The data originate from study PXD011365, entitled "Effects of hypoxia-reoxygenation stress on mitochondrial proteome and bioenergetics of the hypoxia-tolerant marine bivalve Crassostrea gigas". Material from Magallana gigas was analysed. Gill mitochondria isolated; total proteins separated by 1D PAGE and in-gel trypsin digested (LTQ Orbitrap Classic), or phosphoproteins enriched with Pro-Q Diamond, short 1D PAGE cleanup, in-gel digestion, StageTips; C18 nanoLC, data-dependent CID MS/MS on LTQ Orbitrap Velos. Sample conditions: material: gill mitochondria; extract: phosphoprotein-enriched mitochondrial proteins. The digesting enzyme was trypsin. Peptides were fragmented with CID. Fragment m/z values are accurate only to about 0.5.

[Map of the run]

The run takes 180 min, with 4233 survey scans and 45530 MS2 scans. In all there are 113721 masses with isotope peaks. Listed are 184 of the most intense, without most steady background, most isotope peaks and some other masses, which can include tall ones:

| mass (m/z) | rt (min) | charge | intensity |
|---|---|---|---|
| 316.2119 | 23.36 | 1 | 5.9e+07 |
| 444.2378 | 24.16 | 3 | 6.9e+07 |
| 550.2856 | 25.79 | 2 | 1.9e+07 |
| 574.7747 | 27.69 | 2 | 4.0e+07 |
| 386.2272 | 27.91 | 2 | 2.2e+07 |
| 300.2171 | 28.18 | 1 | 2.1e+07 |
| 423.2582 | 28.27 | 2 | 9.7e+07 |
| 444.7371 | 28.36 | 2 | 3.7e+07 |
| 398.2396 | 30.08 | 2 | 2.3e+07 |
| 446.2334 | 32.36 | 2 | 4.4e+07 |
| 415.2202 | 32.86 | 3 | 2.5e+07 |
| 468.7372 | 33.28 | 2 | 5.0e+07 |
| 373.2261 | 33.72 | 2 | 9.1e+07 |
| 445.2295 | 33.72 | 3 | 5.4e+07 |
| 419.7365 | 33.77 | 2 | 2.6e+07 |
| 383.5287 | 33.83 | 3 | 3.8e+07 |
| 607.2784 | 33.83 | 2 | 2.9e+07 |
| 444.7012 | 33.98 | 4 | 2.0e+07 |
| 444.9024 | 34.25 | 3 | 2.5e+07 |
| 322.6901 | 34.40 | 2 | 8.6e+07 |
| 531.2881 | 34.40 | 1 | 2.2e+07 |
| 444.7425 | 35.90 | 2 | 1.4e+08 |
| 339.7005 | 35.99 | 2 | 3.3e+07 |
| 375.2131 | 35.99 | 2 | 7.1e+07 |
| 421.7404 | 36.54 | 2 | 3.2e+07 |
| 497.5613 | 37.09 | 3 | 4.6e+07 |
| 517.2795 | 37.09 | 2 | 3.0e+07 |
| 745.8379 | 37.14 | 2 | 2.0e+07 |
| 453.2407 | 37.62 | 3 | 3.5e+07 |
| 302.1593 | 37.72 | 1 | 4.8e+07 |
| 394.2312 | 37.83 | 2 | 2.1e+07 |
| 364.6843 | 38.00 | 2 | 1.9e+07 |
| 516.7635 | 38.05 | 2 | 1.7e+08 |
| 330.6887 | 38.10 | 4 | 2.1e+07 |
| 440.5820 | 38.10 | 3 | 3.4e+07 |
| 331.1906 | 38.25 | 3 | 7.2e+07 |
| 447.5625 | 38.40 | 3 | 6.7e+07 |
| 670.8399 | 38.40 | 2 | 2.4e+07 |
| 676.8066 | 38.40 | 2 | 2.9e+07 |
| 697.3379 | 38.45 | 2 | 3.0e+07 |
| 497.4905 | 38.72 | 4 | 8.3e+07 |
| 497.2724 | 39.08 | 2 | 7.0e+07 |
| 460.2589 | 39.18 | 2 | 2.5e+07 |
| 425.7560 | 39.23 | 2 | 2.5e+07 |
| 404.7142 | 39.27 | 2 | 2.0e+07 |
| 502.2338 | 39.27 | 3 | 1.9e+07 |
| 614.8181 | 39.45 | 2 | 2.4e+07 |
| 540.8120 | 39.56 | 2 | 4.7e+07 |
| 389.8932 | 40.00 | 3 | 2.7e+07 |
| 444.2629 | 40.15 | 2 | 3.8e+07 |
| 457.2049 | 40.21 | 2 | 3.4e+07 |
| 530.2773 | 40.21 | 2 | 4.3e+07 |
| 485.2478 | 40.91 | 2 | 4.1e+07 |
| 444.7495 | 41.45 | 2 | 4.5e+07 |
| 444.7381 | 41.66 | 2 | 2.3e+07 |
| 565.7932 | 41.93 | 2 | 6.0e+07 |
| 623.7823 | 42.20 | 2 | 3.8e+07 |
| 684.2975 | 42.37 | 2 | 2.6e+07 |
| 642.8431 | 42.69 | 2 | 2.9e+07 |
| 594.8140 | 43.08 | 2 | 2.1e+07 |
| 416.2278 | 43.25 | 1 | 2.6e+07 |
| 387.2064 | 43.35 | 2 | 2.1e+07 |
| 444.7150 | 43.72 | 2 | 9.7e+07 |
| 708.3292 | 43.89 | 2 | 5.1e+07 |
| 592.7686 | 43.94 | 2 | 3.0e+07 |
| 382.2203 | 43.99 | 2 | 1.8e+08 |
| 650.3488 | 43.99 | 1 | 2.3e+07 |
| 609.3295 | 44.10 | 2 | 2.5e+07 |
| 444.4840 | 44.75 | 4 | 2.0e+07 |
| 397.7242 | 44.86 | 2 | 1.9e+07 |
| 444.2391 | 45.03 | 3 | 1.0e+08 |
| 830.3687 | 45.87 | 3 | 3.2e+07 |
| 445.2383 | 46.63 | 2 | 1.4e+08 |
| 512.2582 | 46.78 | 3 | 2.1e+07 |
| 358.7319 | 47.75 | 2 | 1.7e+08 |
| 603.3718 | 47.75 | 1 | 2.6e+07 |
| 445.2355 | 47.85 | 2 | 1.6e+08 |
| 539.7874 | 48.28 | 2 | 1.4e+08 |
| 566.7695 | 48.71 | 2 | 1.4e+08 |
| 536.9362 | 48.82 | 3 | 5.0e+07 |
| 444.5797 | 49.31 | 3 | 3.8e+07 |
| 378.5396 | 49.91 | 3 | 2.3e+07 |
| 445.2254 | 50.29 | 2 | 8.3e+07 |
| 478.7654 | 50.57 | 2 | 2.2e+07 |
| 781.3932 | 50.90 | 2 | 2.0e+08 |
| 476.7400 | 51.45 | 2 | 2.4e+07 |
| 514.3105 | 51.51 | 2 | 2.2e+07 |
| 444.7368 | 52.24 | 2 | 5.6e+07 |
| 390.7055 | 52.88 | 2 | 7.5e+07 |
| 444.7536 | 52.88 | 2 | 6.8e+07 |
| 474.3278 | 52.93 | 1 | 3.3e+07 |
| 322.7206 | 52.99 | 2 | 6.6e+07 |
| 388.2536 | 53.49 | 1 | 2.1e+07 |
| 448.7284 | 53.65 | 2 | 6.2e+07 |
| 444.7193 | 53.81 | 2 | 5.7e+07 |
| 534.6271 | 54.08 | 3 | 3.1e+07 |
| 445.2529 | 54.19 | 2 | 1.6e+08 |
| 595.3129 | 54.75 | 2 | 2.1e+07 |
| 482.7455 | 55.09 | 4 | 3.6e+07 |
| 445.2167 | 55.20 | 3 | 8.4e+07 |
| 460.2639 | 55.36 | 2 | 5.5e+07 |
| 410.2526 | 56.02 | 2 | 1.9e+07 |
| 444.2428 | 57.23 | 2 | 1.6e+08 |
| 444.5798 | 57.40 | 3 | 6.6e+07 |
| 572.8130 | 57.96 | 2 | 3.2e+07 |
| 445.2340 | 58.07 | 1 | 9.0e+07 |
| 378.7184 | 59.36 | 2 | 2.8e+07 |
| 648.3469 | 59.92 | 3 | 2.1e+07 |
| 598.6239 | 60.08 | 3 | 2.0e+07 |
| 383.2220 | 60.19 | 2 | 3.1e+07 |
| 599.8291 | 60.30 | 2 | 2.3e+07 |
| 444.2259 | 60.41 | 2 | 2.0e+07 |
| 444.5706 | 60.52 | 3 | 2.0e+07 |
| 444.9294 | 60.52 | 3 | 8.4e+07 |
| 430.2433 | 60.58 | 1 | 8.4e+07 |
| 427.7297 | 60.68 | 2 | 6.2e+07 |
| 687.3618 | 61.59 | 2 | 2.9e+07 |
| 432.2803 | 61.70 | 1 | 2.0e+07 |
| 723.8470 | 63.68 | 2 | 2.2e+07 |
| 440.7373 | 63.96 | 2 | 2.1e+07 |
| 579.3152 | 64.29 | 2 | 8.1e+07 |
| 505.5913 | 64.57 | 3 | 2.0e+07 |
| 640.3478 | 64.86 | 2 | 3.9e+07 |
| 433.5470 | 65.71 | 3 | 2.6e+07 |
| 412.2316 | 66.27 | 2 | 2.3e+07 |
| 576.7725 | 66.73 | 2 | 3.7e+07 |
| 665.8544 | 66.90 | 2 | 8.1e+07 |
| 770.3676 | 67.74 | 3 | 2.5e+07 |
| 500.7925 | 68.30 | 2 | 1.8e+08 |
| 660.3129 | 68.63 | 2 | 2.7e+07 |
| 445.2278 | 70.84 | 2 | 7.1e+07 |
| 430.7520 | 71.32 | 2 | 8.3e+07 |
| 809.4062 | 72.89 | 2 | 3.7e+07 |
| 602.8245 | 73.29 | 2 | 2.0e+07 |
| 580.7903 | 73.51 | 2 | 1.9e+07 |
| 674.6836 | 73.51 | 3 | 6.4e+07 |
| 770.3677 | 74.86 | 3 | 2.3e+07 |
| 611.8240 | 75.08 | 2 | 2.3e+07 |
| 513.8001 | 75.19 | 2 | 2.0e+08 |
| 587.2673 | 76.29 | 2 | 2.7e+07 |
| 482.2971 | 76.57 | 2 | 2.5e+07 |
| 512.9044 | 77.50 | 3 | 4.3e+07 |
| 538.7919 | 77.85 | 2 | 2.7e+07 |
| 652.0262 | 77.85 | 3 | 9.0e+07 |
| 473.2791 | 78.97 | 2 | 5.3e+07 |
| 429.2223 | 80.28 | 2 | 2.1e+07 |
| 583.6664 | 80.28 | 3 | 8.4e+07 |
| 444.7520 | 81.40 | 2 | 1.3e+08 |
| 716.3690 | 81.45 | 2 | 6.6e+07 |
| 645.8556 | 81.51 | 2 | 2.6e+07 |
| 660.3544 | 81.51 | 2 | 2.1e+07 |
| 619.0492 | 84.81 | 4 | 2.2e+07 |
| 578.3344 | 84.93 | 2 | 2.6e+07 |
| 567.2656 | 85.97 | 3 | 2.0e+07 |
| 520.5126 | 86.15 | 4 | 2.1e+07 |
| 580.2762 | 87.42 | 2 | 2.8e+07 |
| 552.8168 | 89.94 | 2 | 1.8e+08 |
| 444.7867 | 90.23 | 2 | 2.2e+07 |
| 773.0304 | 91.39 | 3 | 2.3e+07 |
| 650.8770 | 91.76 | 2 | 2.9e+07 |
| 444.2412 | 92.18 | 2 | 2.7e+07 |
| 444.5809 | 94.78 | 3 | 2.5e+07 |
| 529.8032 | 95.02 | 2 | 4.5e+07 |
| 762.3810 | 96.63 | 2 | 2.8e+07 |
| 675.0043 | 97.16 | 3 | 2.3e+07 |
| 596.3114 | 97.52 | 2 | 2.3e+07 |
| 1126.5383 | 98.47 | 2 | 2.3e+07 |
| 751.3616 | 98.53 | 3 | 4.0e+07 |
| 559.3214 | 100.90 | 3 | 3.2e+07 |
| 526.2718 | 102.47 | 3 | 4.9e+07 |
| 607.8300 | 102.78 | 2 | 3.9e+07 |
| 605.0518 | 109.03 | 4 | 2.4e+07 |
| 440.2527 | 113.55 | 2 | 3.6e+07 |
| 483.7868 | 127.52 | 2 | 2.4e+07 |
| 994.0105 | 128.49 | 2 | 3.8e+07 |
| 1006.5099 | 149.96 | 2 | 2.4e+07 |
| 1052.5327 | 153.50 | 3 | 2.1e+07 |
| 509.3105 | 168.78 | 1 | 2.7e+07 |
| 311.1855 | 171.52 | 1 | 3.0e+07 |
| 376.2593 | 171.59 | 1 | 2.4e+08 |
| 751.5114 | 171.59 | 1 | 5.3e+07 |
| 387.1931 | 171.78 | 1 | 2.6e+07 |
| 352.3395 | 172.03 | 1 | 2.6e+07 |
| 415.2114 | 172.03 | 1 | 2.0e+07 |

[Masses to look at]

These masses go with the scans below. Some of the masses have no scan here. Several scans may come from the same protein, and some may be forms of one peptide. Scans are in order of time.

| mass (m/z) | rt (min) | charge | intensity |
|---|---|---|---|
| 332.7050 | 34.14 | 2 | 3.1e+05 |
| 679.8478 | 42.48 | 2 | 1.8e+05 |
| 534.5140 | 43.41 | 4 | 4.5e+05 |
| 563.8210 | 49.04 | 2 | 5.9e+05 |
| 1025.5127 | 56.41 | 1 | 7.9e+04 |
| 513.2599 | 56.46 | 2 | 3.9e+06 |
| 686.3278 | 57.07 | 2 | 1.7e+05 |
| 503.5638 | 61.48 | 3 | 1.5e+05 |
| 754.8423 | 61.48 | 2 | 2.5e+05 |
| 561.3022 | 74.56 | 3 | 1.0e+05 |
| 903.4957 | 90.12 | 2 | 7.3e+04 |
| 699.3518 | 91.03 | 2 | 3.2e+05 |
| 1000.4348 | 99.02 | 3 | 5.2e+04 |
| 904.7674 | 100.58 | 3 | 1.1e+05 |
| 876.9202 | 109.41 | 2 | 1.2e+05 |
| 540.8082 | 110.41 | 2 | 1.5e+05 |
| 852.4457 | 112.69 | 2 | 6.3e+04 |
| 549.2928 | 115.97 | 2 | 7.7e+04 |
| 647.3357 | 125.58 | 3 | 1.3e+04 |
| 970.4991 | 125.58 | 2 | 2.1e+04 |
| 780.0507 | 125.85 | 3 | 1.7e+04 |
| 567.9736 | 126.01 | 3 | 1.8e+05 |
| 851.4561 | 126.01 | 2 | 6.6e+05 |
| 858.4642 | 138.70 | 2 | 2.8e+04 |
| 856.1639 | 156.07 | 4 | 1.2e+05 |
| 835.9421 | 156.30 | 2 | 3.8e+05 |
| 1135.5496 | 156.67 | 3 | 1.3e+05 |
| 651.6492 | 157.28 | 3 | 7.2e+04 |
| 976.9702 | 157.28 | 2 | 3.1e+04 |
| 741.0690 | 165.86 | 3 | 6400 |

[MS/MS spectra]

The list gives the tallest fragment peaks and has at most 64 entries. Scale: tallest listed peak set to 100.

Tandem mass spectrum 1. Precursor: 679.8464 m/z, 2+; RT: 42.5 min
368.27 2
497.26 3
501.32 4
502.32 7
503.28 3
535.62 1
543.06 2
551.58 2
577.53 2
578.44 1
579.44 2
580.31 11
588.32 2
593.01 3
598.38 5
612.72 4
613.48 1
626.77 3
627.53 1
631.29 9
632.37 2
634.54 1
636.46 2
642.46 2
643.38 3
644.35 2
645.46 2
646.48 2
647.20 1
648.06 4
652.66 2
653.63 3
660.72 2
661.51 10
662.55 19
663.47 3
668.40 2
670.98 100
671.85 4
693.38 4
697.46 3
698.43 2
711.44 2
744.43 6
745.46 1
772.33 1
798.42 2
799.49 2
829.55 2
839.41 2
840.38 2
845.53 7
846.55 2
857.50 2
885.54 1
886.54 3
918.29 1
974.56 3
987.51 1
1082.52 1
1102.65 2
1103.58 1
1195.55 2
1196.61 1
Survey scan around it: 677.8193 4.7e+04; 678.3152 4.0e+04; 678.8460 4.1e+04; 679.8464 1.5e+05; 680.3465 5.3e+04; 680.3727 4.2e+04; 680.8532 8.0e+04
Best match: QQQETLENQLK - confident
From: Uncharacterized protein (A0A8W8KUJ4, Magallana gigas)
Fragment matches:
m/z 368.27: b(3)-NH3
m/z 497.26: b(4)-NH3
m/z 502.32: y(4)
m/z 503.28: y(4) isotope
m/z 598.38: b(5)-NH3
m/z 631.29: y(5)
m/z 632.37: y(5) isotope
m/z 670.98: precursor-H2O++
m/z 744.43: y(6)
m/z 745.46: y(6) isotope
m/z 845.53: y(7)
m/z 846.55: y(7) isotope
m/z 974.56: y(8)

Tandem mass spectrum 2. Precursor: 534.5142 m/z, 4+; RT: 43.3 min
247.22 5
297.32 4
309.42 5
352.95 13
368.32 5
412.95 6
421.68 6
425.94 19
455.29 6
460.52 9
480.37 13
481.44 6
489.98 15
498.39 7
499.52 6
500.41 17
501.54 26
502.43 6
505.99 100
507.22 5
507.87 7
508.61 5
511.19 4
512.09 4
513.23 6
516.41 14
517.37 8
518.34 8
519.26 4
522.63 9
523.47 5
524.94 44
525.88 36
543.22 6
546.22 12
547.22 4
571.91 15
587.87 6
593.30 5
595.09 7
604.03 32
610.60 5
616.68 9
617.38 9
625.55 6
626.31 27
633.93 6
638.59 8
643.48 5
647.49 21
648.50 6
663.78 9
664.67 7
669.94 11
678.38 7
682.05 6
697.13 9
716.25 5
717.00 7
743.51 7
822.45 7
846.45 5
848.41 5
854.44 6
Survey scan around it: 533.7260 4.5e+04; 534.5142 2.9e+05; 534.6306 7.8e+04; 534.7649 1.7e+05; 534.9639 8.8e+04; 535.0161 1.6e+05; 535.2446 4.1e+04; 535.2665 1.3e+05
Best match: DIRDDKVGNTSTESHGYLK - confident
From: Band 7 domain-containing protein (A0A8W8L6N7, Magallana gigas)
Fragment matches:
m/z 352.95: y(6)++
m/z 480.37: y(4)
m/z 500.41: b(4)
m/z 546.22: y(15)+++
m/z 571.91: b(16)+++
m/z 617.38: y(5)
m/z 626.31: b(17)+++
m/z 647.49: y(12)++
m/z 663.78: b(18)+++
m/z 697.13: y(13)++
m/z 743.51: b(6)

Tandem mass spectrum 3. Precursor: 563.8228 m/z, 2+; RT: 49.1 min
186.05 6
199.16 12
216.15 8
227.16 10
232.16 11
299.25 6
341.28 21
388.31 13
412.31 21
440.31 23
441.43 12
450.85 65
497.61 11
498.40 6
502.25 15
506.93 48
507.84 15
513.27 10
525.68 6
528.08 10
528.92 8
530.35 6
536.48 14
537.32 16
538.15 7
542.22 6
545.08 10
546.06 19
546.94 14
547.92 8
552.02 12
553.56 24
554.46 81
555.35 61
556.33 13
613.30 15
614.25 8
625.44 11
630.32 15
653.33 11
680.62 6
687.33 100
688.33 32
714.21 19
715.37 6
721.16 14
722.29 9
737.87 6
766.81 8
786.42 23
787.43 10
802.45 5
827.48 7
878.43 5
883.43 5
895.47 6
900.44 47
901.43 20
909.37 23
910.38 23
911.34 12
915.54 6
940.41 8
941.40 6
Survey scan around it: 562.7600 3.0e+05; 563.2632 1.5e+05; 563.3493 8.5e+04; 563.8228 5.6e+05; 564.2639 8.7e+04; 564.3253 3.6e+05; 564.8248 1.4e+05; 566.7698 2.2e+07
Best match: LINVGQNGVGR - fairly confident
From: Large ribosomal subunit protein mL43 (A0A8W8ILX8, Magallana gigas)
Fragment matches:
m/z 199.16: a(2)
m/z 227.16: b(2)
m/z 232.16: y(2)
m/z 341.28: b(3)
m/z 388.31: y(4)
m/z 412.31: a(4)
m/z 440.31: b(4)
m/z 450.85: y(9)++
m/z 502.25: y(5)
m/z 554.46: precursor-H2O++
m/z 613.30: y(6)-NH3
m/z 614.25: y(6)-NH3 isotope
m/z 625.44: b(6)
m/z 630.32: y(6)
m/z 687.33: y(7)
m/z 688.33: y(7) isotope
m/z 786.42: y(8)
m/z 787.43: y(8) isotope
m/z 878.43: b(9)-NH3
m/z 883.43: y(9)-NH3
m/z 895.47: b(9)
m/z 900.44: y(9)
m/z 901.43: y(9) isotope

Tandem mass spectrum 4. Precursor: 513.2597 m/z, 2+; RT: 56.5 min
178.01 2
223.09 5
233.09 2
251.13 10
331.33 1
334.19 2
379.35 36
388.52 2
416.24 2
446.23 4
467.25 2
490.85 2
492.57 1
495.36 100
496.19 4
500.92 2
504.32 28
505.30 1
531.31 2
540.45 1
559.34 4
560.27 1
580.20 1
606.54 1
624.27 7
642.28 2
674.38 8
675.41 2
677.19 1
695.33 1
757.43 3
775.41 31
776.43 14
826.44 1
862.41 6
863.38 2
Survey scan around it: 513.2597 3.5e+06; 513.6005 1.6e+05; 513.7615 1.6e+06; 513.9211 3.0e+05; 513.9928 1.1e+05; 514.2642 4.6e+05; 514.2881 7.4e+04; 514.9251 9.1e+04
Best match: YSTDIDIAK - confident
From: Band 7 domain-containing protein (A0A8W8L6N7, Magallana gigas)
Fragment matches:
m/z 223.09: a(2)
m/z 233.09: b(2)-H2O
m/z 251.13: b(2)
m/z 379.35: y(7)-H2O++
m/z 446.23: y(4)
m/z 504.32: precursor-H2O++
m/z 559.34: y(5)
m/z 560.27: y(5) isotope
m/z 674.38: y(6)
m/z 675.41: y(6) isotope
m/z 695.33: b(6)
m/z 757.43: y(7)-H2O
m/z 775.41: y(7)
m/z 776.43: y(7) isotope
m/z 862.41: y(8)
m/z 863.38: y(8) isotope

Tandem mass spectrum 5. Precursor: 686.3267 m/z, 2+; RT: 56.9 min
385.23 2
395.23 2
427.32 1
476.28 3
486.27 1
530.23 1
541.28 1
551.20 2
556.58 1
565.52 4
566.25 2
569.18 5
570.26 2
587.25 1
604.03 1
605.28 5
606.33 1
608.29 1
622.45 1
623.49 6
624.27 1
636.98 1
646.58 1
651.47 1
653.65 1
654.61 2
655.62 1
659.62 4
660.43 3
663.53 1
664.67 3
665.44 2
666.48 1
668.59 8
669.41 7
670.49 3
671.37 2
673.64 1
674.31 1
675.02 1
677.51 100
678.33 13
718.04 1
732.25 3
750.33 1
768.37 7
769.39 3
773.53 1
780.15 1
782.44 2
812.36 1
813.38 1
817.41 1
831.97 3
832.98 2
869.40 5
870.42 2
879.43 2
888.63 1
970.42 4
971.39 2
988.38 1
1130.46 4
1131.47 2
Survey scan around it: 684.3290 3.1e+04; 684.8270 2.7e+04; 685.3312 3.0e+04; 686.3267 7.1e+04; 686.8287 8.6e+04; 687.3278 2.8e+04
Best match: QLC(cam)TTYESELK - confident
From: 26S proteasome non-ATPase regulatory subunit 12 (CGI_10017011, K1QQK1, Magallana gigas)
Fragment matches:
m/z 476.28: y(4)
m/z 605.28: y(5)
m/z 606.33: y(5) isotope
m/z 677.51: precursor-H2O++
m/z 768.37: y(6)
m/z 769.39: y(6) isotope
m/z 869.40: y(7)
m/z 870.42: y(7) isotope
m/z 970.42: y(8)
m/z 971.39: y(8) isotope
m/z 1130.46: y(9)
m/z 1131.47: y(9) isotope

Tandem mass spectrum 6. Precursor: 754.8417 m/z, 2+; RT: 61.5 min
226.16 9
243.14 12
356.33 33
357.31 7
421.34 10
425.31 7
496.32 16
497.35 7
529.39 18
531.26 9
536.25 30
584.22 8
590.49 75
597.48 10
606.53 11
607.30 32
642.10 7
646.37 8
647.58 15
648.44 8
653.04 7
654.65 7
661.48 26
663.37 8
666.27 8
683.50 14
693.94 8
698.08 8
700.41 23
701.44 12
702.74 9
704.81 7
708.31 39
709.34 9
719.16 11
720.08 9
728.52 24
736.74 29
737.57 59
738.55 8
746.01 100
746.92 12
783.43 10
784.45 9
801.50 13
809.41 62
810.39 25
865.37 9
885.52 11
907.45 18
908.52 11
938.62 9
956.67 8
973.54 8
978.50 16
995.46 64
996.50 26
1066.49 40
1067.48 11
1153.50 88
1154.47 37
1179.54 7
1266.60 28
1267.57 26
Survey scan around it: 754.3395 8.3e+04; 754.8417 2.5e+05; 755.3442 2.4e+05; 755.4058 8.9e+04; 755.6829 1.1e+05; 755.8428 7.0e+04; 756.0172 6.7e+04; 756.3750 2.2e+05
Best match: NQISAWTTADNC(cam)K - confident
From: Uncharacterized protein (A0A8W8M9S3, Magallana gigas)
Fragment matches:
m/z 226.16: b(2)-NH3
m/z 243.14: b(2)
m/z 356.33: b(3)
m/z 357.31: b(3) isotope
m/z 421.34: y(3)
m/z 425.31: b(4)-H2O
m/z 496.32: b(5)-H2O
m/z 536.25: y(4)
m/z 607.30: y(5)
m/z 698.08: y(12)++
m/z 700.41: b(6)
m/z 701.44: b(6) isotope
m/z 708.31: y(6)
m/z 709.34: y(6) isotope
m/z 746.01: precursor-H2O++
m/z 783.43: b(7)-H2O
m/z 801.50: b(7)
m/z 809.41: y(7)
m/z 810.39: y(7) isotope
m/z 885.52: b(8)-NH3
m/z 973.54: b(9)
m/z 995.46: y(8)
m/z 996.50: y(8) isotope
m/z 1066.49: y(9)
m/z 1067.48: y(9) isotope
m/z 1153.50: y(10)
m/z 1154.47: y(10) isotope
m/z 1266.60: y(11)
m/z 1267.57: y(11) isotope

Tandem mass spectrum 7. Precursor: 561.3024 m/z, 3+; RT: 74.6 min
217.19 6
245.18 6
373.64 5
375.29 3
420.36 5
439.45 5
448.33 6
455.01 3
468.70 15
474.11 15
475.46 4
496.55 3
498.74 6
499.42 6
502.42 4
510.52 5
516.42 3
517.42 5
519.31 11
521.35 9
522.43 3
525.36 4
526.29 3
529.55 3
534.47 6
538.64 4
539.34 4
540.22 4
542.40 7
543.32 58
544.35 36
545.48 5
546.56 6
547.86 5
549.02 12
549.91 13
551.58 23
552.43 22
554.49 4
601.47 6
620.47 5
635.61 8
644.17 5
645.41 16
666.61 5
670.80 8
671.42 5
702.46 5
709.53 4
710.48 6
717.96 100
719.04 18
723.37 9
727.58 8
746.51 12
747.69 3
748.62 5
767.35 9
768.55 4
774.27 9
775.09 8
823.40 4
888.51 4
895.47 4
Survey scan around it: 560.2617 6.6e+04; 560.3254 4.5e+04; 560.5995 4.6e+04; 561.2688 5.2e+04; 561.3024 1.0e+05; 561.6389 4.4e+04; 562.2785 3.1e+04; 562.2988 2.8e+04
Best match: M(ox)PHVVENLTGINITK - confident
From: Band 7 domain-containing protein (A0A8W8L6N7, Magallana gigas)
Fragment matches:
m/z 217.19: a(2)
m/z 245.18: b(2)
m/z 468.70: b(8)++
m/z 519.31: b(9)++
m/z 551.58: y(10)++
m/z 601.47: y(11)++
m/z 645.41: y(6)
m/z 717.96: b(13)++
m/z 746.51: y(7)
m/z 747.69: y(7) isotope
m/z 823.40: b(7)

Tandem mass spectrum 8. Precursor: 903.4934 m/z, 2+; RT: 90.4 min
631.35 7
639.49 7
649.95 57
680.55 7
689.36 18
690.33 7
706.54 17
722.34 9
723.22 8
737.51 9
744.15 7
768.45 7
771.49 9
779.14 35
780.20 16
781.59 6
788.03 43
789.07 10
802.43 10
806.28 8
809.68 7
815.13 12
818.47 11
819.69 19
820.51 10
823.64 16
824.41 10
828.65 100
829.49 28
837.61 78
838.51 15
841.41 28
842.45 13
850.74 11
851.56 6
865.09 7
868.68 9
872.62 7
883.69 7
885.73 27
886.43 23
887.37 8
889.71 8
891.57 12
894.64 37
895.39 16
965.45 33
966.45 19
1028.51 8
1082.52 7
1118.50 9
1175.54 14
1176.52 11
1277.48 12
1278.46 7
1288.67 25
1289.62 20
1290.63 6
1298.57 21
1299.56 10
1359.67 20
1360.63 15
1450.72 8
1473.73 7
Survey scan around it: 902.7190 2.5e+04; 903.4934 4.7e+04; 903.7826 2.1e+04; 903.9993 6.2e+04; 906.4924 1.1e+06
Best match: GIGQPIRGDAPLLANTVN - confident
From: G-protein coupled receptors family 2 profile 2 domain-containing protein (A0A8W8JW93, Magallana gigas)
Fragment matches:
m/z 631.35: y(6)
m/z 722.34: b(7)
m/z 737.51: b(15)++
m/z 788.03: b(16)++
m/z 818.47: y(16)++
m/z 837.61: b(17)++
m/z 841.41: y(8)
m/z 842.45: y(8) isotope
m/z 894.64: precursor-H2O++
m/z 965.45: b(10)
m/z 966.45: b(10) isotope
m/z 1175.54: b(12)
m/z 1176.52: b(12) isotope
m/z 1288.67: b(13)
m/z 1289.62: b(13) isotope
m/z 1359.67: b(14)
m/z 1360.63: b(14) isotope
m/z 1450.72: y(14)
m/z 1473.73: b(15)

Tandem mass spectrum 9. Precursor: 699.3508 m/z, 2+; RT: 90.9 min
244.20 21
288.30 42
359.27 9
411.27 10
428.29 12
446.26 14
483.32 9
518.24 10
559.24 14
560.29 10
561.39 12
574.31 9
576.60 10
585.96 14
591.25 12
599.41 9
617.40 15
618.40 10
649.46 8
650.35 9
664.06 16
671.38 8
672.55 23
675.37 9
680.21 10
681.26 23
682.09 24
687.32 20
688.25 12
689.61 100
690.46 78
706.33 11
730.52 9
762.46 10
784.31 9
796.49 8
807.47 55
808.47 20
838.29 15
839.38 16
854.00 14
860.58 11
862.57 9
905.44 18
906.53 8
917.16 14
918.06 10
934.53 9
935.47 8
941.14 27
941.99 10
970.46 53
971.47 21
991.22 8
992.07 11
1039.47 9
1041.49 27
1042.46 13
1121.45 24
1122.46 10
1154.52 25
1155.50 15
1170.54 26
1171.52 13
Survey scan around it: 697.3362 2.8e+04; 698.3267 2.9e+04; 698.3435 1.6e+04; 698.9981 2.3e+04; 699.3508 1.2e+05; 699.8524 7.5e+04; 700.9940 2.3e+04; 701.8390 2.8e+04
Best match: LNEAYTFLSDPK - confident
From: J domain-containing protein (A0A8W8HP98, Magallana gigas)
Fragment matches:
m/z 244.20: y(2)
m/z 359.27: y(3)
m/z 411.27: b(4)-NH3
m/z 428.29: b(4)
m/z 446.26: y(4)
m/z 559.24: y(5)
m/z 574.31: b(5)-NH3
m/z 585.96: y(10)++
m/z 591.25: b(5)
m/z 706.33: y(6)
m/z 807.47: y(7)
m/z 808.47: y(7) isotope
m/z 839.38: b(7)
m/z 934.53: b(8)-H2O
m/z 970.46: y(8)
m/z 971.47: y(8) isotope
m/z 1039.47: b(9)
m/z 1041.49: y(9)
m/z 1042.46: y(9) isotope
m/z 1154.52: b(10)
m/z 1155.50: b(10) isotope
m/z 1170.54: y(10)
m/z 1171.52: y(10) isotope

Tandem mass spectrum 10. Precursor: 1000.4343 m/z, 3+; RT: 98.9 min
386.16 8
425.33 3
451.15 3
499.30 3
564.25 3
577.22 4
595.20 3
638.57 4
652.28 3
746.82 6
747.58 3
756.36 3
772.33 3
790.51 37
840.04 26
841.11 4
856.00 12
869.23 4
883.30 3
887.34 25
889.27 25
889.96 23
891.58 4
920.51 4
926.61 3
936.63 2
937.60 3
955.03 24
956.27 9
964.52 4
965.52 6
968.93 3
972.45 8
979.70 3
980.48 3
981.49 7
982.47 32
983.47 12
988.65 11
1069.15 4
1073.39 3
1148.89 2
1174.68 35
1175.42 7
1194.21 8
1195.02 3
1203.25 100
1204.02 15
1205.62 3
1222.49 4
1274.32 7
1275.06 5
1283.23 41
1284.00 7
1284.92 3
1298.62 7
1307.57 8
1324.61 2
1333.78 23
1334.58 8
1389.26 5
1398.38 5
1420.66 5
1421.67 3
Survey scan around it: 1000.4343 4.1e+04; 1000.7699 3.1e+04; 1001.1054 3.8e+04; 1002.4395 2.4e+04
Best match: GFETC(cam)GPNEVMVVSGC(cam)C(cam)HSGSTFIPGGR - confident
From: Band 7 domain-containing protein (A0A8W8L6N7, Magallana gigas)
Fragment matches:
m/z 386.16: y(4)
m/z 499.30: y(5)
m/z 577.22: b(5)-H2O
m/z 595.20: b(5)
m/z 652.28: b(6)
m/z 746.82: y(14)++
m/z 790.51: y(15)++
m/z 840.04: y(16)++
m/z 856.00: y(24)+++
m/z 889.27: y(17)++
m/z 891.58: y(9)
m/z 955.03: y(18)++
m/z 1069.15: y(20)++
m/z 1073.39: b(10)-H2O
m/z 1174.68: y(22)++
m/z 1203.25: y(23)++
m/z 1222.49: b(11)
m/z 1283.23: y(24)++
m/z 1307.57: b(24)++
m/z 1333.78: y(25)++
m/z 1398.38: y(26)++
m/z 1420.66: b(13)
m/z 1421.67: b(13) isotope

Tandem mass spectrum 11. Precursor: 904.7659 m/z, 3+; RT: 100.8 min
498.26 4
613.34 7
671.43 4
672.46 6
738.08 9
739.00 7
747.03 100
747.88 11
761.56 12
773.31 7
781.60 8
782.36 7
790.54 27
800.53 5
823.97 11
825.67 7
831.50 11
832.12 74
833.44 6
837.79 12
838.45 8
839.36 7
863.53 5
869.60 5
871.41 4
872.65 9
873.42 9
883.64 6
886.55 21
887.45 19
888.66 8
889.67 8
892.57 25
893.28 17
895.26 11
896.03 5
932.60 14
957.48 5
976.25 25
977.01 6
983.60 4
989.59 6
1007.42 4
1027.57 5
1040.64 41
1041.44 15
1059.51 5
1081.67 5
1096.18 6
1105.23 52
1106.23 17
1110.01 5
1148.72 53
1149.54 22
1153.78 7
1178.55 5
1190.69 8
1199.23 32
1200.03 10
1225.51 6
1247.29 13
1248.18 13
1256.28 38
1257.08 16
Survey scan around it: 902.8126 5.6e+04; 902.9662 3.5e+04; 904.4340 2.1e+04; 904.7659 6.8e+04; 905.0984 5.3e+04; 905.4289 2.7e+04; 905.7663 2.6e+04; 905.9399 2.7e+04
Best match: SLNTSEESSTIEEASLNELRESSAK with an M+1 precursor - confident
From: Resistance to inhibitors of cholinesterase protein 3 N-terminal domain-containing protein (A0A8W8NC88, Magallana gigas)
Fragment matches:
m/z 761.56: b(7)
m/z 790.54: y(7)
m/z 838.45: y(15)++
m/z 932.60: y(17)++
m/z 976.25: y(18)++
m/z 1040.64: y(19)++
m/z 1105.23: y(20)++
m/z 1148.72: y(21)++
m/z 1199.23: y(22)++
m/z 1256.28: y(23)++

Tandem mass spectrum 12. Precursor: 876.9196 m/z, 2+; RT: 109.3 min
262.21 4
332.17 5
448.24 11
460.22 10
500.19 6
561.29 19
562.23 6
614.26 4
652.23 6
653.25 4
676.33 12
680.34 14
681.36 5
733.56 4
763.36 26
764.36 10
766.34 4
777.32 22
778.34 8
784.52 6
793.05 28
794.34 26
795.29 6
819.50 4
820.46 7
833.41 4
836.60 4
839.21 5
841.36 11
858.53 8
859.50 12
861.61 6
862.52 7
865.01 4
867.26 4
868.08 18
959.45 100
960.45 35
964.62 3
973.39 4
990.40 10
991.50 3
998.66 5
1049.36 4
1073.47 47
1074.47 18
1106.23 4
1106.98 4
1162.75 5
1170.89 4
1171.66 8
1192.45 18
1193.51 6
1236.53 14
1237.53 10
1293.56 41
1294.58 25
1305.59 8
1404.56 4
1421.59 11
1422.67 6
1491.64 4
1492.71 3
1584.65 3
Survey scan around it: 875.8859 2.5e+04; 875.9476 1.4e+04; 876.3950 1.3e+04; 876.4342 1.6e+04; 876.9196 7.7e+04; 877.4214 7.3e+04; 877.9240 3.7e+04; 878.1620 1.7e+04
Best match: PAYQGYNPVSDIWSR - confident
From: hydroxyacid-oxoacid transhydrogenase (A0A8W8N6S3, Magallana gigas)
Fragment matches:
m/z 262.21: y(2)
m/z 332.17: b(3)
m/z 448.24: y(3)
m/z 460.22: b(4)
m/z 500.19: b(5)-NH3
m/z 561.29: y(4)
m/z 562.23: y(4) isotope
m/z 652.23: a(6)
m/z 676.33: y(5)
m/z 680.34: b(6)
m/z 681.36: b(6) isotope
m/z 763.36: y(6)
m/z 764.36: y(6) isotope
m/z 766.34: a(7)
m/z 777.32: b(7)-NH3
m/z 778.34: b(7)-NH3 isotope
m/z 793.05: y(13)++
m/z 794.34: b(7)
m/z 795.29: b(7) isotope
m/z 862.52: y(7)
m/z 868.08: precursor-H2O++
m/z 959.45: y(8)
m/z 960.45: y(8) isotope
m/z 973.39: b(9)-NH3
m/z 990.40: b(9)
m/z 991.50: b(9) isotope
m/z 1073.47: y(9)
m/z 1074.47: y(9) isotope
m/z 1192.45: b(11)
m/z 1193.51: b(11) isotope
m/z 1236.53: y(10)
m/z 1237.53: y(10) isotope
m/z 1293.56: y(11)
m/z 1294.58: y(11) isotope
m/z 1305.59: b(12)
m/z 1404.56: y(12)-NH3
m/z 1421.59: y(12)
m/z 1422.67: y(12) isotope
m/z 1491.64: b(13)
m/z 1492.71: b(13) isotope
m/z 1584.65: y(13)

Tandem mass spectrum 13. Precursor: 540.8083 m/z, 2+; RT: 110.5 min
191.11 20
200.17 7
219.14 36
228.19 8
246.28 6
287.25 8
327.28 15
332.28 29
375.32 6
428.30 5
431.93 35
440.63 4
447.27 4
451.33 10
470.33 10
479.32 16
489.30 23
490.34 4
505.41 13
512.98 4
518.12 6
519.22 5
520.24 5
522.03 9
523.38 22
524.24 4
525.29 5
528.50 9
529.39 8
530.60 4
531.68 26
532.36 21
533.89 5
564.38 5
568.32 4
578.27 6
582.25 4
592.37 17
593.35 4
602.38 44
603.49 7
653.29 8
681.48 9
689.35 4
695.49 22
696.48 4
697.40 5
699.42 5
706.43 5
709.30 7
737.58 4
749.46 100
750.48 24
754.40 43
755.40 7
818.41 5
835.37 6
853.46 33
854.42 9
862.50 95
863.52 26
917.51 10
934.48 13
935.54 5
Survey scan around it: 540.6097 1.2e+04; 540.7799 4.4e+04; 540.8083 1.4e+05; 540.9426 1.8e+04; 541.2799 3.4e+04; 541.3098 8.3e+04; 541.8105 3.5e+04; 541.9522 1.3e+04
Best match: AFLFLNEVK - confident
From: Vesicle-associated membrane protein 7 (CGI_10027283, K1RNJ1, Magallana gigas)
Fragment matches:
m/z 191.11: a(2)
m/z 219.14: b(2)
m/z 228.19: y(2)-H2O
m/z 246.28: y(2)
m/z 332.28: b(3)
m/z 431.93: y(7)++
m/z 451.33: a(4)
m/z 479.32: b(4)
m/z 489.30: y(4)
m/z 490.34: y(4) isotope
m/z 505.41: y(8)++
m/z 531.68: precursor-H2O++
m/z 564.38: a(5)
m/z 592.37: b(5)
m/z 593.35: b(5) isotope
m/z 602.38: y(5)
m/z 603.49: y(5) isotope
m/z 689.35: b(6)-NH3
m/z 706.43: b(6)
m/z 749.46: y(6)
m/z 750.48: y(6) isotope
m/z 818.41: b(7)-NH3
m/z 835.37: b(7)
m/z 862.50: y(7)
m/z 863.52: y(7) isotope
m/z 917.51: b(8)-NH3
m/z 934.48: b(8)
m/z 935.54: b(8) isotope

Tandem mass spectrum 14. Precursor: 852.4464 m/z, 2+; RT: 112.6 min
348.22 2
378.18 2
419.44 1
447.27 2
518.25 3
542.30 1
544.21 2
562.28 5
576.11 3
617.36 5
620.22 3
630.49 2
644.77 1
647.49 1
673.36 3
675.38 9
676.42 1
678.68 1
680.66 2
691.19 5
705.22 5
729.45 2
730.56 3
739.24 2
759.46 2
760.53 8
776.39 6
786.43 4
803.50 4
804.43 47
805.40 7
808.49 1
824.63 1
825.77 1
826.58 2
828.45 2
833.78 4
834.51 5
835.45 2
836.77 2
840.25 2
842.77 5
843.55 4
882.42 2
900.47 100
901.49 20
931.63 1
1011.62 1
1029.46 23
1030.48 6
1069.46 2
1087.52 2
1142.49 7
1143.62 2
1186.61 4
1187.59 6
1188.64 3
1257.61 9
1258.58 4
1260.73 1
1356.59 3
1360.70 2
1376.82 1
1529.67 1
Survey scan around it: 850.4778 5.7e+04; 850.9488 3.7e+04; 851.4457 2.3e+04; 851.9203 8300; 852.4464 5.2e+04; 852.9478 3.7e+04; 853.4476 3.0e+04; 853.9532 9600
Best match: AIYVDLEPSVVDEVR - confident
From: a variant or close relative of Tubulin alpha chain (A0A8W8IMA0, Magallana gigas)
Fragment matches:
m/z 348.22: b(3)
m/z 518.25: y(4)
m/z 562.28: b(5)
m/z 617.36: y(5)
m/z 675.38: b(6)
m/z 676.42: b(6) isotope
m/z 760.53: y(13)++
m/z 776.39: a(7)
m/z 803.50: y(7)
m/z 804.43: b(7)
m/z 805.40: b(7) isotope
m/z 900.47: y(8)
m/z 901.49: b(8)
m/z 1029.46: y(9)
m/z 1030.48: y(9) isotope
m/z 1069.46: b(10)-H2O
m/z 1087.52: b(10)
m/z 1142.49: y(10)
m/z 1143.62: y(10) isotope
m/z 1186.61: b(11)
m/z 1257.61: y(11)
m/z 1258.58: y(11) isotope
m/z 1356.59: y(12)

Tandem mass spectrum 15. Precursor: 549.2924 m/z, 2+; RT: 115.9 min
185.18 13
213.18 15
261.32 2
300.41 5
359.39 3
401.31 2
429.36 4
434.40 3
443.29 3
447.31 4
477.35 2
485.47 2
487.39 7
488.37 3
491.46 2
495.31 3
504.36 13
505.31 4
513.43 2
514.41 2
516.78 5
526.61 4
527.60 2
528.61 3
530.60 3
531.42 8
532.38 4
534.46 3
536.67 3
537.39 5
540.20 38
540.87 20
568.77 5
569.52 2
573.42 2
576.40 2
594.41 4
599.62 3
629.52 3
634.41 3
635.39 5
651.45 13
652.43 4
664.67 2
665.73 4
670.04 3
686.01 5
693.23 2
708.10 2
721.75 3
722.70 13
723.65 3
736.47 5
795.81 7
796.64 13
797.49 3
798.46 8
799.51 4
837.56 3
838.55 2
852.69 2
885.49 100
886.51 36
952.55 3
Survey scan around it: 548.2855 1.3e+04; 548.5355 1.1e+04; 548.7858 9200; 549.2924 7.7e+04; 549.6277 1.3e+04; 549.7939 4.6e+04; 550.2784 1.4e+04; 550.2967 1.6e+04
Best match: LVSFFGWNK - confident
From: Magnesium-dependent phosphatase 1 (CGI_10021417, K1QJF0, Magallana gigas)
Fragment matches:
m/z 185.18: a(2)
m/z 213.18: b(2)
m/z 261.32: y(2)
m/z 300.41: b(3)
m/z 443.29: y(7)++
m/z 487.39: y(4)-NH3
m/z 504.36: y(4)
m/z 505.31: y(4) isotope
m/z 540.20: precursor-H2O++
m/z 576.40: b(5)-H2O
m/z 594.41: b(5)
m/z 651.45: y(5) or b(6)
m/z 798.46: y(6)
m/z 799.51: y(6) isotope
m/z 837.56: b(7)
m/z 838.55: b(7) isotope
m/z 885.49: y(7)
m/z 886.51: y(7) isotope

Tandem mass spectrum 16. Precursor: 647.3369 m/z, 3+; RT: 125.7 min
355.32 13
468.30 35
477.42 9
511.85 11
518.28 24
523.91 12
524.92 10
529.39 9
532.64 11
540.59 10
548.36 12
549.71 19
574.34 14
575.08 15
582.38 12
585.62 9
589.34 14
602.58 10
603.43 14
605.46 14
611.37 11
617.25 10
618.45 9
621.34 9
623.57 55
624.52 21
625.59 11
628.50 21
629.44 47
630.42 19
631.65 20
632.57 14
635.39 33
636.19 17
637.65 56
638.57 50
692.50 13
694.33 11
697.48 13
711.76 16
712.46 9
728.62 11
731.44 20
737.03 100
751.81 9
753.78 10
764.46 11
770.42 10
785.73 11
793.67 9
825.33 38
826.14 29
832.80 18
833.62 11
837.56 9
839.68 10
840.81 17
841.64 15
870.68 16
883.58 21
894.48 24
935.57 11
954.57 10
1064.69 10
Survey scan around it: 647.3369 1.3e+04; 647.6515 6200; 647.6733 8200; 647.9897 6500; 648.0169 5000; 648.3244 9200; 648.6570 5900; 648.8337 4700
Best match: LQIIPGNFYYNVDEVR - confident
From: Band 7 domain-containing protein (A0A8W8IFK1, Magallana gigas)
Fragment matches:
m/z 355.32: b(3)
m/z 468.30: b(4)
m/z 518.28: y(4)
m/z 523.91: b(9)++
m/z 529.39: y(8)++
m/z 548.36: b(5)-NH3
m/z 605.46: b(6)-NH3 or b(10)++
m/z 617.25: y(5)
m/z 731.44: y(6)
m/z 737.03: y(12)++
m/z 793.67: y(13)++
m/z 883.58: b(8)
m/z 894.48: y(7)

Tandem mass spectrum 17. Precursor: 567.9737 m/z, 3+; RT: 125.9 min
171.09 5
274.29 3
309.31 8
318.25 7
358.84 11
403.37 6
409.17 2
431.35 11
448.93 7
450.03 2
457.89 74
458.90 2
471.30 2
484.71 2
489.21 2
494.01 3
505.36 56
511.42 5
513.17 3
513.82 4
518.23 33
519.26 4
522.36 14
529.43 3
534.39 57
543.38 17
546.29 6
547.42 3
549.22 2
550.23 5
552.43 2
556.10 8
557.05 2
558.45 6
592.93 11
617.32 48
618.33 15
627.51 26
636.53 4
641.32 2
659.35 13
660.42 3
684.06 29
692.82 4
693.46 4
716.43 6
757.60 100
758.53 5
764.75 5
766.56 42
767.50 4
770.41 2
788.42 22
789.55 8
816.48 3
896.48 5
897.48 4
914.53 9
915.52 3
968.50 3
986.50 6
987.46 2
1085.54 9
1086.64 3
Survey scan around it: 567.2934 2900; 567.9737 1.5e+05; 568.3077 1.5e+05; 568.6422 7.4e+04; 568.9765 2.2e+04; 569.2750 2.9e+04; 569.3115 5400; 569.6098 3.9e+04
Best match: AVFIDLEPTVVDEVR - confident
From: a variant or close relative of Tubulin alpha chain (A0A8W8IMA0, Magallana gigas)
Fragment matches:
m/z 171.09: b(2)
m/z 274.29: y(2)
m/z 318.25: b(3)
m/z 358.84: y(6)++
m/z 409.17: y(7)++
m/z 431.35: b(4)
m/z 457.89: y(8)++
m/z 518.23: y(4)
m/z 519.26: y(4) isotope
m/z 522.36: y(9)++
m/z 534.39: b(10)-H2O++
m/z 543.38: b(10)++
m/z 546.29: b(5)
m/z 547.42: b(5) isotope
m/z 592.93: b(11)++
m/z 617.32: y(5)
m/z 618.33: y(5) isotope
m/z 627.51: y(11)-H2O++
m/z 636.53: y(11)++
m/z 659.35: b(6)
m/z 660.42: b(6) isotope
m/z 684.06: y(12)-H2O++
m/z 692.82: y(12)++
m/z 716.43: y(6)
m/z 757.60: y(13)-H2O++
m/z 766.56: y(13)++
m/z 770.41: b(7)-H2O
m/z 788.42: b(7)
m/z 789.55: b(7) isotope
m/z 896.48: y(8)-H2O
m/z 914.53: y(8)
m/z 915.52: y(8) isotope
m/z 968.50: b(9)-H2O
m/z 986.50: b(9)
m/z 987.46: b(9) isotope
m/z 1085.54: b(10)
m/z 1086.64: b(10) isotope

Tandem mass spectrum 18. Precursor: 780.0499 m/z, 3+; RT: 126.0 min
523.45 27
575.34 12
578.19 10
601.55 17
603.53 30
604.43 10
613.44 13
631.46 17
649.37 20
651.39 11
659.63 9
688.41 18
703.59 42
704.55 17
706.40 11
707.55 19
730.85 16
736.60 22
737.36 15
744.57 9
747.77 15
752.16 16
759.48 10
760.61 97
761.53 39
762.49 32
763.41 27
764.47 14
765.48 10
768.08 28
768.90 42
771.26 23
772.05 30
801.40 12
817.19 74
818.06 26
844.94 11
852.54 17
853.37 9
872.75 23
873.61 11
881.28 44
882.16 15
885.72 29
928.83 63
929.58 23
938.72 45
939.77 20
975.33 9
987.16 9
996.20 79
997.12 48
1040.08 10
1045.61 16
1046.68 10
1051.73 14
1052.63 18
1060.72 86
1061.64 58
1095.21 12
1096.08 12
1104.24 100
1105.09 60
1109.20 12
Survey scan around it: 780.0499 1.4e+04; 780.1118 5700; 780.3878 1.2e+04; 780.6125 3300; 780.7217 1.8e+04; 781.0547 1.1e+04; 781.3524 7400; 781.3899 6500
Best match: MSEDDQLNSLC(cam)PFLLSVNKK - confident
From: Uncharacterized protein (A0A8W8K9B5, Magallana gigas)
Fragment matches:
m/z 575.34: y(5)
m/z 578.19: b(5)
m/z 603.53: y(10)++
m/z 688.41: y(6)
m/z 703.59: y(12)++
m/z 760.61: y(13)++
m/z 801.40: y(7) or b(7)-H2O
m/z 817.19: y(14)++
m/z 881.28: y(15)++
m/z 938.72: y(16)++
m/z 996.20: y(17)++
m/z 1045.61: y(9)
m/z 1046.68: y(9) isotope
m/z 1060.72: y(18)++
m/z 1104.24: y(19)++

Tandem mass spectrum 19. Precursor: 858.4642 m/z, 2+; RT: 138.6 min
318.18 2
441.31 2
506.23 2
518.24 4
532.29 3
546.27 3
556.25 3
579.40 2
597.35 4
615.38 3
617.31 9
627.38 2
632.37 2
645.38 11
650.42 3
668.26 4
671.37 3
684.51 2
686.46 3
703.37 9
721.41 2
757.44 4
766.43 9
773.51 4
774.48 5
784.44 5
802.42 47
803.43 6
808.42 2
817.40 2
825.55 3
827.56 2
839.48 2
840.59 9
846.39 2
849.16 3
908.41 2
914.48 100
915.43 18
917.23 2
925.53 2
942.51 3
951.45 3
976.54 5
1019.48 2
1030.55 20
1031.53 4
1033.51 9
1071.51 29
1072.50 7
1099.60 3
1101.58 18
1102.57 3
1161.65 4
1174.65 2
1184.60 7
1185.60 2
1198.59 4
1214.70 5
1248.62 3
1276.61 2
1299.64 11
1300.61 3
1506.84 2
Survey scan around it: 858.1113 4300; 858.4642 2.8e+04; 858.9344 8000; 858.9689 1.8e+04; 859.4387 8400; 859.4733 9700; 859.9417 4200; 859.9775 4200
Relative to scan 17, this peptide measures about 14.01 Da heavier. Recurring here: that scan's b(3), b(5), y(5) and y(8). Shifted by that mass, divided by the ion's charge: scan 17's b(7) to 802.42, b(10) to 1099.60, y(13)++ to 773.51.
Best match: AVFIDLE(me)PTVVDEVR - leaning or AVFID(me)LEPTVVDEVR - doubtful
The fragments leave the site open.
From: a variant or close relative of Tubulin alpha chain (A0A8W8IMA0, Magallana gigas)
Fragment matches (best match):
m/z 318.18: b(3)
m/z 546.27: b(5)
m/z 617.31: y(5)
m/z 773.51: y(13)++
m/z 774.48: a(7)
m/z 784.44: b(7)-H2O
m/z 802.42: b(7)
m/z 803.43: b(7) isotope
m/z 817.40: y(7)
m/z 914.48: y(8)
m/z 915.43: y(8) isotope
m/z 1071.51: a(10)
m/z 1099.60: b(10)
m/z 1198.59: b(11)

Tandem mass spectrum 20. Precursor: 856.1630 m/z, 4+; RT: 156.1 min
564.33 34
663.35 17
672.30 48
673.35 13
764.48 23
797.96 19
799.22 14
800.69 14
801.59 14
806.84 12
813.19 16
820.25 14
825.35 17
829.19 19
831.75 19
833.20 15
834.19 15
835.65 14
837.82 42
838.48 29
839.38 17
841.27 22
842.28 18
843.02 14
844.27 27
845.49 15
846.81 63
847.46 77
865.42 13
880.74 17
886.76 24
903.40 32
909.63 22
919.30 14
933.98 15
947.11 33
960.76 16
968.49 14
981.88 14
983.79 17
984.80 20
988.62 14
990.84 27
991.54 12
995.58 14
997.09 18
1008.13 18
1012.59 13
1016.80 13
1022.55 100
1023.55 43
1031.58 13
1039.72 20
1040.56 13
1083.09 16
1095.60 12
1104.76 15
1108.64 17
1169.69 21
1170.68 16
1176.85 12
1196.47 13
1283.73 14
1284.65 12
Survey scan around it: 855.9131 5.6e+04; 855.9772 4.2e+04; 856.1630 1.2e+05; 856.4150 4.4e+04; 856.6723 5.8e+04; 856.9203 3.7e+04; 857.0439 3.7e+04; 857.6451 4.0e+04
Best match: LADQC(cam)TGLQGFLIFHSFGGGTGSGFTSLLM(ox)ER with an M+1 precursor - doubtful
From: Tubulin alpha chain (A0A8W8IMA0, Magallana gigas), if the peptide is right
Fragment matches:
m/z 564.33: y(4)
m/z 672.30: b(6)-NH3
m/z 673.35: b(6)-NH3 isotope
m/z 764.48: y(6)
m/z 865.42: y(7)
m/z 968.49: b(17)++
m/z 997.09: b(18)++
m/z 1012.59: y(8)
m/z 1104.76: b(21)++
m/z 1176.85: b(23)++

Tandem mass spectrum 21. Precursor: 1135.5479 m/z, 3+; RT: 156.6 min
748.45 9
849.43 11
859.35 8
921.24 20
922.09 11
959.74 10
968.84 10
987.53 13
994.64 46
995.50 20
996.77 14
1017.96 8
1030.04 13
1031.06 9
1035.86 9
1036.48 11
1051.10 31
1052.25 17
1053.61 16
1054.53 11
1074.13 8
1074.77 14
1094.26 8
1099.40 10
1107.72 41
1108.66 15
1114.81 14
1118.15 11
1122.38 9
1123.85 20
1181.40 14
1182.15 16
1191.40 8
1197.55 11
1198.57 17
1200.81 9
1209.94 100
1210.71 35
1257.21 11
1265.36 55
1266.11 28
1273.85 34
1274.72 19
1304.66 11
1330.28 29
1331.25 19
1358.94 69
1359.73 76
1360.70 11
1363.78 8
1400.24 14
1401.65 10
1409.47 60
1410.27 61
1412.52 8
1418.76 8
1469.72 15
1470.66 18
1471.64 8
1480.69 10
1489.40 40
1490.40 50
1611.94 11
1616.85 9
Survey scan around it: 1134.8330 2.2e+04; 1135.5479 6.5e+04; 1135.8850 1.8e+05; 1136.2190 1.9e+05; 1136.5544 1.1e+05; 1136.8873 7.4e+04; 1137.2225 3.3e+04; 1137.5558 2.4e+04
Best match: LADQC(cam)TGLQGFLIFHSFGGGTGSGFTSLLMER - confident
From: Tubulin alpha chain (A0A8W8IMA0, Magallana gigas)
Fragment matches:
m/z 748.45: y(6)
m/z 849.43: y(7)
m/z 859.35: b(8)
m/z 921.24: y(18)++
m/z 968.84: b(17)++
m/z 987.53: b(9)
m/z 994.64: y(19)++
m/z 1051.10: y(20)++
m/z 1053.61: y(9)
m/z 1054.53: y(9) isotope
m/z 1107.72: y(21)++
m/z 1181.40: y(22)++
m/z 1191.40: b(11)
m/z 1197.55: y(11)
m/z 1209.94: y(23)++
m/z 1273.85: y(24)++
m/z 1304.66: b(12)
m/z 1330.28: y(25)++
m/z 1358.94: y(26)++
m/z 1363.78: b(27)-H2O++
m/z 1409.47: y(27)++
m/z 1412.52: y(14)
m/z 1469.72: y(15)
m/z 1489.40: y(28)++
m/z 1616.85: y(16)

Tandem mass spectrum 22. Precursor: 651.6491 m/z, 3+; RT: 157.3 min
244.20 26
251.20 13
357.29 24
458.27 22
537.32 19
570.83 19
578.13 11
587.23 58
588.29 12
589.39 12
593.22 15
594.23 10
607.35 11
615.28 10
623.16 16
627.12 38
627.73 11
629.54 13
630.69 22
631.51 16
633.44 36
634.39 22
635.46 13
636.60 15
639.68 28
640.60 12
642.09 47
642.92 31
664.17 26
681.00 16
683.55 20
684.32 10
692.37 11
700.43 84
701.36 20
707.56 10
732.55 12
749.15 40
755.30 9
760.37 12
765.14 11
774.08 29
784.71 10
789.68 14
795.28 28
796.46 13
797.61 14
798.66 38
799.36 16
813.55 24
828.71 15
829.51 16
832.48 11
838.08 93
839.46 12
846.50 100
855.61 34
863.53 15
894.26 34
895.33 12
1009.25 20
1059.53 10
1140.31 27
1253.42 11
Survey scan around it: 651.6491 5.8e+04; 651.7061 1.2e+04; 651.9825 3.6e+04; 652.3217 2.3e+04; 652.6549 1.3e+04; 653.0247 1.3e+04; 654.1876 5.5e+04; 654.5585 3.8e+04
Best match: DYQDAAMVDMILETLPK - confident
From: Band 7 domain-containing protein (A0A8W8L6N7, Magallana gigas)
Fragment matches:
m/z 244.20: y(2)
m/z 357.29: y(3)
m/z 458.27: y(4)
m/z 570.83: b(10)++ or y(10)-H2O++
m/z 587.23: y(5)
m/z 588.29: y(5) isotope
m/z 593.22: b(5)
m/z 627.12: b(11)++
m/z 664.17: b(6)
m/z 681.00: y(12)++
m/z 700.43: y(6)
m/z 701.36: y(6) isotope
m/z 774.08: y(14)++
m/z 795.28: b(7)
m/z 796.46: b(7) isotope
m/z 798.66: b(14)++
m/z 813.55: y(7)
m/z 838.08: y(15)++
m/z 846.50: b(15)-H2O++
m/z 855.61: b(15)++
m/z 894.26: b(8)
m/z 895.33: b(8) isotope
m/z 1009.25: b(9)
m/z 1059.53: y(9)
m/z 1140.31: b(10)
m/z 1253.42: b(11)

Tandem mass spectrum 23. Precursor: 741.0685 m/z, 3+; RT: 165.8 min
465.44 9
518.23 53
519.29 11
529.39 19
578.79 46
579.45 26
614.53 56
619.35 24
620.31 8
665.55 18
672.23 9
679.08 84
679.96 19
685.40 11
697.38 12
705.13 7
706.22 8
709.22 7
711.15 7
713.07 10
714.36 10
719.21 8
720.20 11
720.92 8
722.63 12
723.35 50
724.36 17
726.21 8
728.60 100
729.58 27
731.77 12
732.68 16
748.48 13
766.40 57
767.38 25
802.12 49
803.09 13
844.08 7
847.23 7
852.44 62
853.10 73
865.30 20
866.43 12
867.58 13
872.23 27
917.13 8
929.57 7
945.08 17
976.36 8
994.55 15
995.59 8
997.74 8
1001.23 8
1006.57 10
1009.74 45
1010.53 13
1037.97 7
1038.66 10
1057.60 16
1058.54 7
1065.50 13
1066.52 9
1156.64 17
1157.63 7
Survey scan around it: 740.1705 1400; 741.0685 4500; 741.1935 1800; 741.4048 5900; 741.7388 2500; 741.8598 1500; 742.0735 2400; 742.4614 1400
Best match: none found

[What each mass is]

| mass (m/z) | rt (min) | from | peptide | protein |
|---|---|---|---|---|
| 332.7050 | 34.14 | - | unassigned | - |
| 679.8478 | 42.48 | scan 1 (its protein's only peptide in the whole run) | QQQETLENQLK | Uncharacterized protein (A0A8W8KUJ4) (rests on one peptide) |
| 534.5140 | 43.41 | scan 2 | DIRDDKVGNTSTESHGYLK | Band 7 domain-containing protein (A0A8W8L6N7) |
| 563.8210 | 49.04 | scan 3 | LINVGQNGVGR | Large ribosomal subunit protein mL43 (A0A8W8ILX8) |
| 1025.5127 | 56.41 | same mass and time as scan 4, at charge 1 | YSTDIDIAK | Band 7 domain-containing protein (A0A8W8L6N7) |
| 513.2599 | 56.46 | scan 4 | YSTDIDIAK | Band 7 domain-containing protein (A0A8W8L6N7) |
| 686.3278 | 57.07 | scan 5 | QLC(cam)TTYESELK | 26S proteasome non-ATPase regulatory subunit 12 (K1QQK1) |
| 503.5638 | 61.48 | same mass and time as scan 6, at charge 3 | NQISAWTTADNC(cam)K | Uncharacterized protein (A0A8W8M9S3) |
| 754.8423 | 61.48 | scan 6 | NQISAWTTADNC(cam)K | Uncharacterized protein (A0A8W8M9S3) |
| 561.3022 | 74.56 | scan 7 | M(ox)PHVVENLTGINITK | Band 7 domain-containing protein (A0A8W8L6N7) |
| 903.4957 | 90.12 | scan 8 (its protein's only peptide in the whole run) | GIGQPIRGDAPLLANTVN | G-protein coupled receptors family 2 profile 2 domain-containing protein (A0A8W8JW93) (rests on one peptide) |
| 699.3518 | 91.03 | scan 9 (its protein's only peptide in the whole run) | LNEAYTFLSDPK | J domain-containing protein (A0A8W8HP98) (rests on one peptide) |
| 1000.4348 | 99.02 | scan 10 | GFETC(cam)GPNEVMVVSGC(cam)C(cam)HSGSTFIPGGR | Band 7 domain-containing protein (A0A8W8L6N7) |
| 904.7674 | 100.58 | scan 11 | SLNTSEESSTIEEASLNELRESSAK with an M+1 precursor | Resistance to inhibitors of cholinesterase protein 3 N-terminal domain-containing protein (A0A8W8NC88) |
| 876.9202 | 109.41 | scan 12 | PAYQGYNPVSDIWSR | hydroxyacid-oxoacid transhydrogenase (A0A8W8N6S3) |
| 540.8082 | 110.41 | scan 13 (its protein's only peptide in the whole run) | AFLFLNEVK | Vesicle-associated membrane protein 7 (K1RNJ1) (rests on one peptide) |
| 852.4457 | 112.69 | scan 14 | AIYVDLEPSVVDEVR | a variant or close relative of Tubulin alpha chain (A0A8W8IMA0) |
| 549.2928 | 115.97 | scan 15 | LVSFFGWNK | Magnesium-dependent phosphatase 1 (K1QJF0) |
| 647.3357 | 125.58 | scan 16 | LQIIPGNFYYNVDEVR | Band 7 domain-containing protein (A0A8W8IFK1) |
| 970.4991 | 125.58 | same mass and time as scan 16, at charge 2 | LQIIPGNFYYNVDEVR | Band 7 domain-containing protein (A0A8W8IFK1) |
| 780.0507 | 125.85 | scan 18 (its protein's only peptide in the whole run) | MSEDDQLNSLC(cam)PFLLSVNKK | Uncharacterized protein (A0A8W8K9B5) (rests on one peptide) |
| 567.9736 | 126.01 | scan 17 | AVFIDLEPTVVDEVR | a variant or close relative of Tubulin alpha chain (A0A8W8IMA0) |
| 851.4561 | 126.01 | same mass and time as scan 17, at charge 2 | AVFIDLEPTVVDEVR | a variant or close relative of Tubulin alpha chain (A0A8W8IMA0) |
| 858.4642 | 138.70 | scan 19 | AVFIDLE(me)PTVVDEVR (site uncertain) | a variant or close relative of Tubulin alpha chain (A0A8W8IMA0) |
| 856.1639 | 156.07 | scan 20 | LADQC(cam)TGLQGFLIFHSFGGGTGSGFTSLLM(ox)ER with an M+1 precursor (only a guess) | Tubulin alpha chain (A0A8W8IMA0), if the peptide is right |
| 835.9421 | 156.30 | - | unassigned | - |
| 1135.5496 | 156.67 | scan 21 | LADQC(cam)TGLQGFLIFHSFGGGTGSGFTSLLMER | Tubulin alpha chain (A0A8W8IMA0) |
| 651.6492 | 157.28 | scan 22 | DYQDAAMVDMILETLPK | Band 7 domain-containing protein (A0A8W8L6N7) |
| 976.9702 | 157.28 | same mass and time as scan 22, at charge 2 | DYQDAAMVDMILETLPK | Band 7 domain-containing protein (A0A8W8L6N7) |
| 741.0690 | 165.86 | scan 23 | unassigned | - |

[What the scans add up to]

- Scans 2, 4, 7, 10 and 22: 5 peptides of Band 7 domain-containing protein (A0A8W8L6N7, Magallana gigas). These scans cover residues 2-29, 154-172, 213-221, 357-373 and 414-428 of its 436 residues.
- Scans 14, 17, 19 and 21: 3 peptides of Tubulin alpha chain (A0A8W8IMA0, Magallana gigas) or of its close relatives. Scan 20 may belong here too.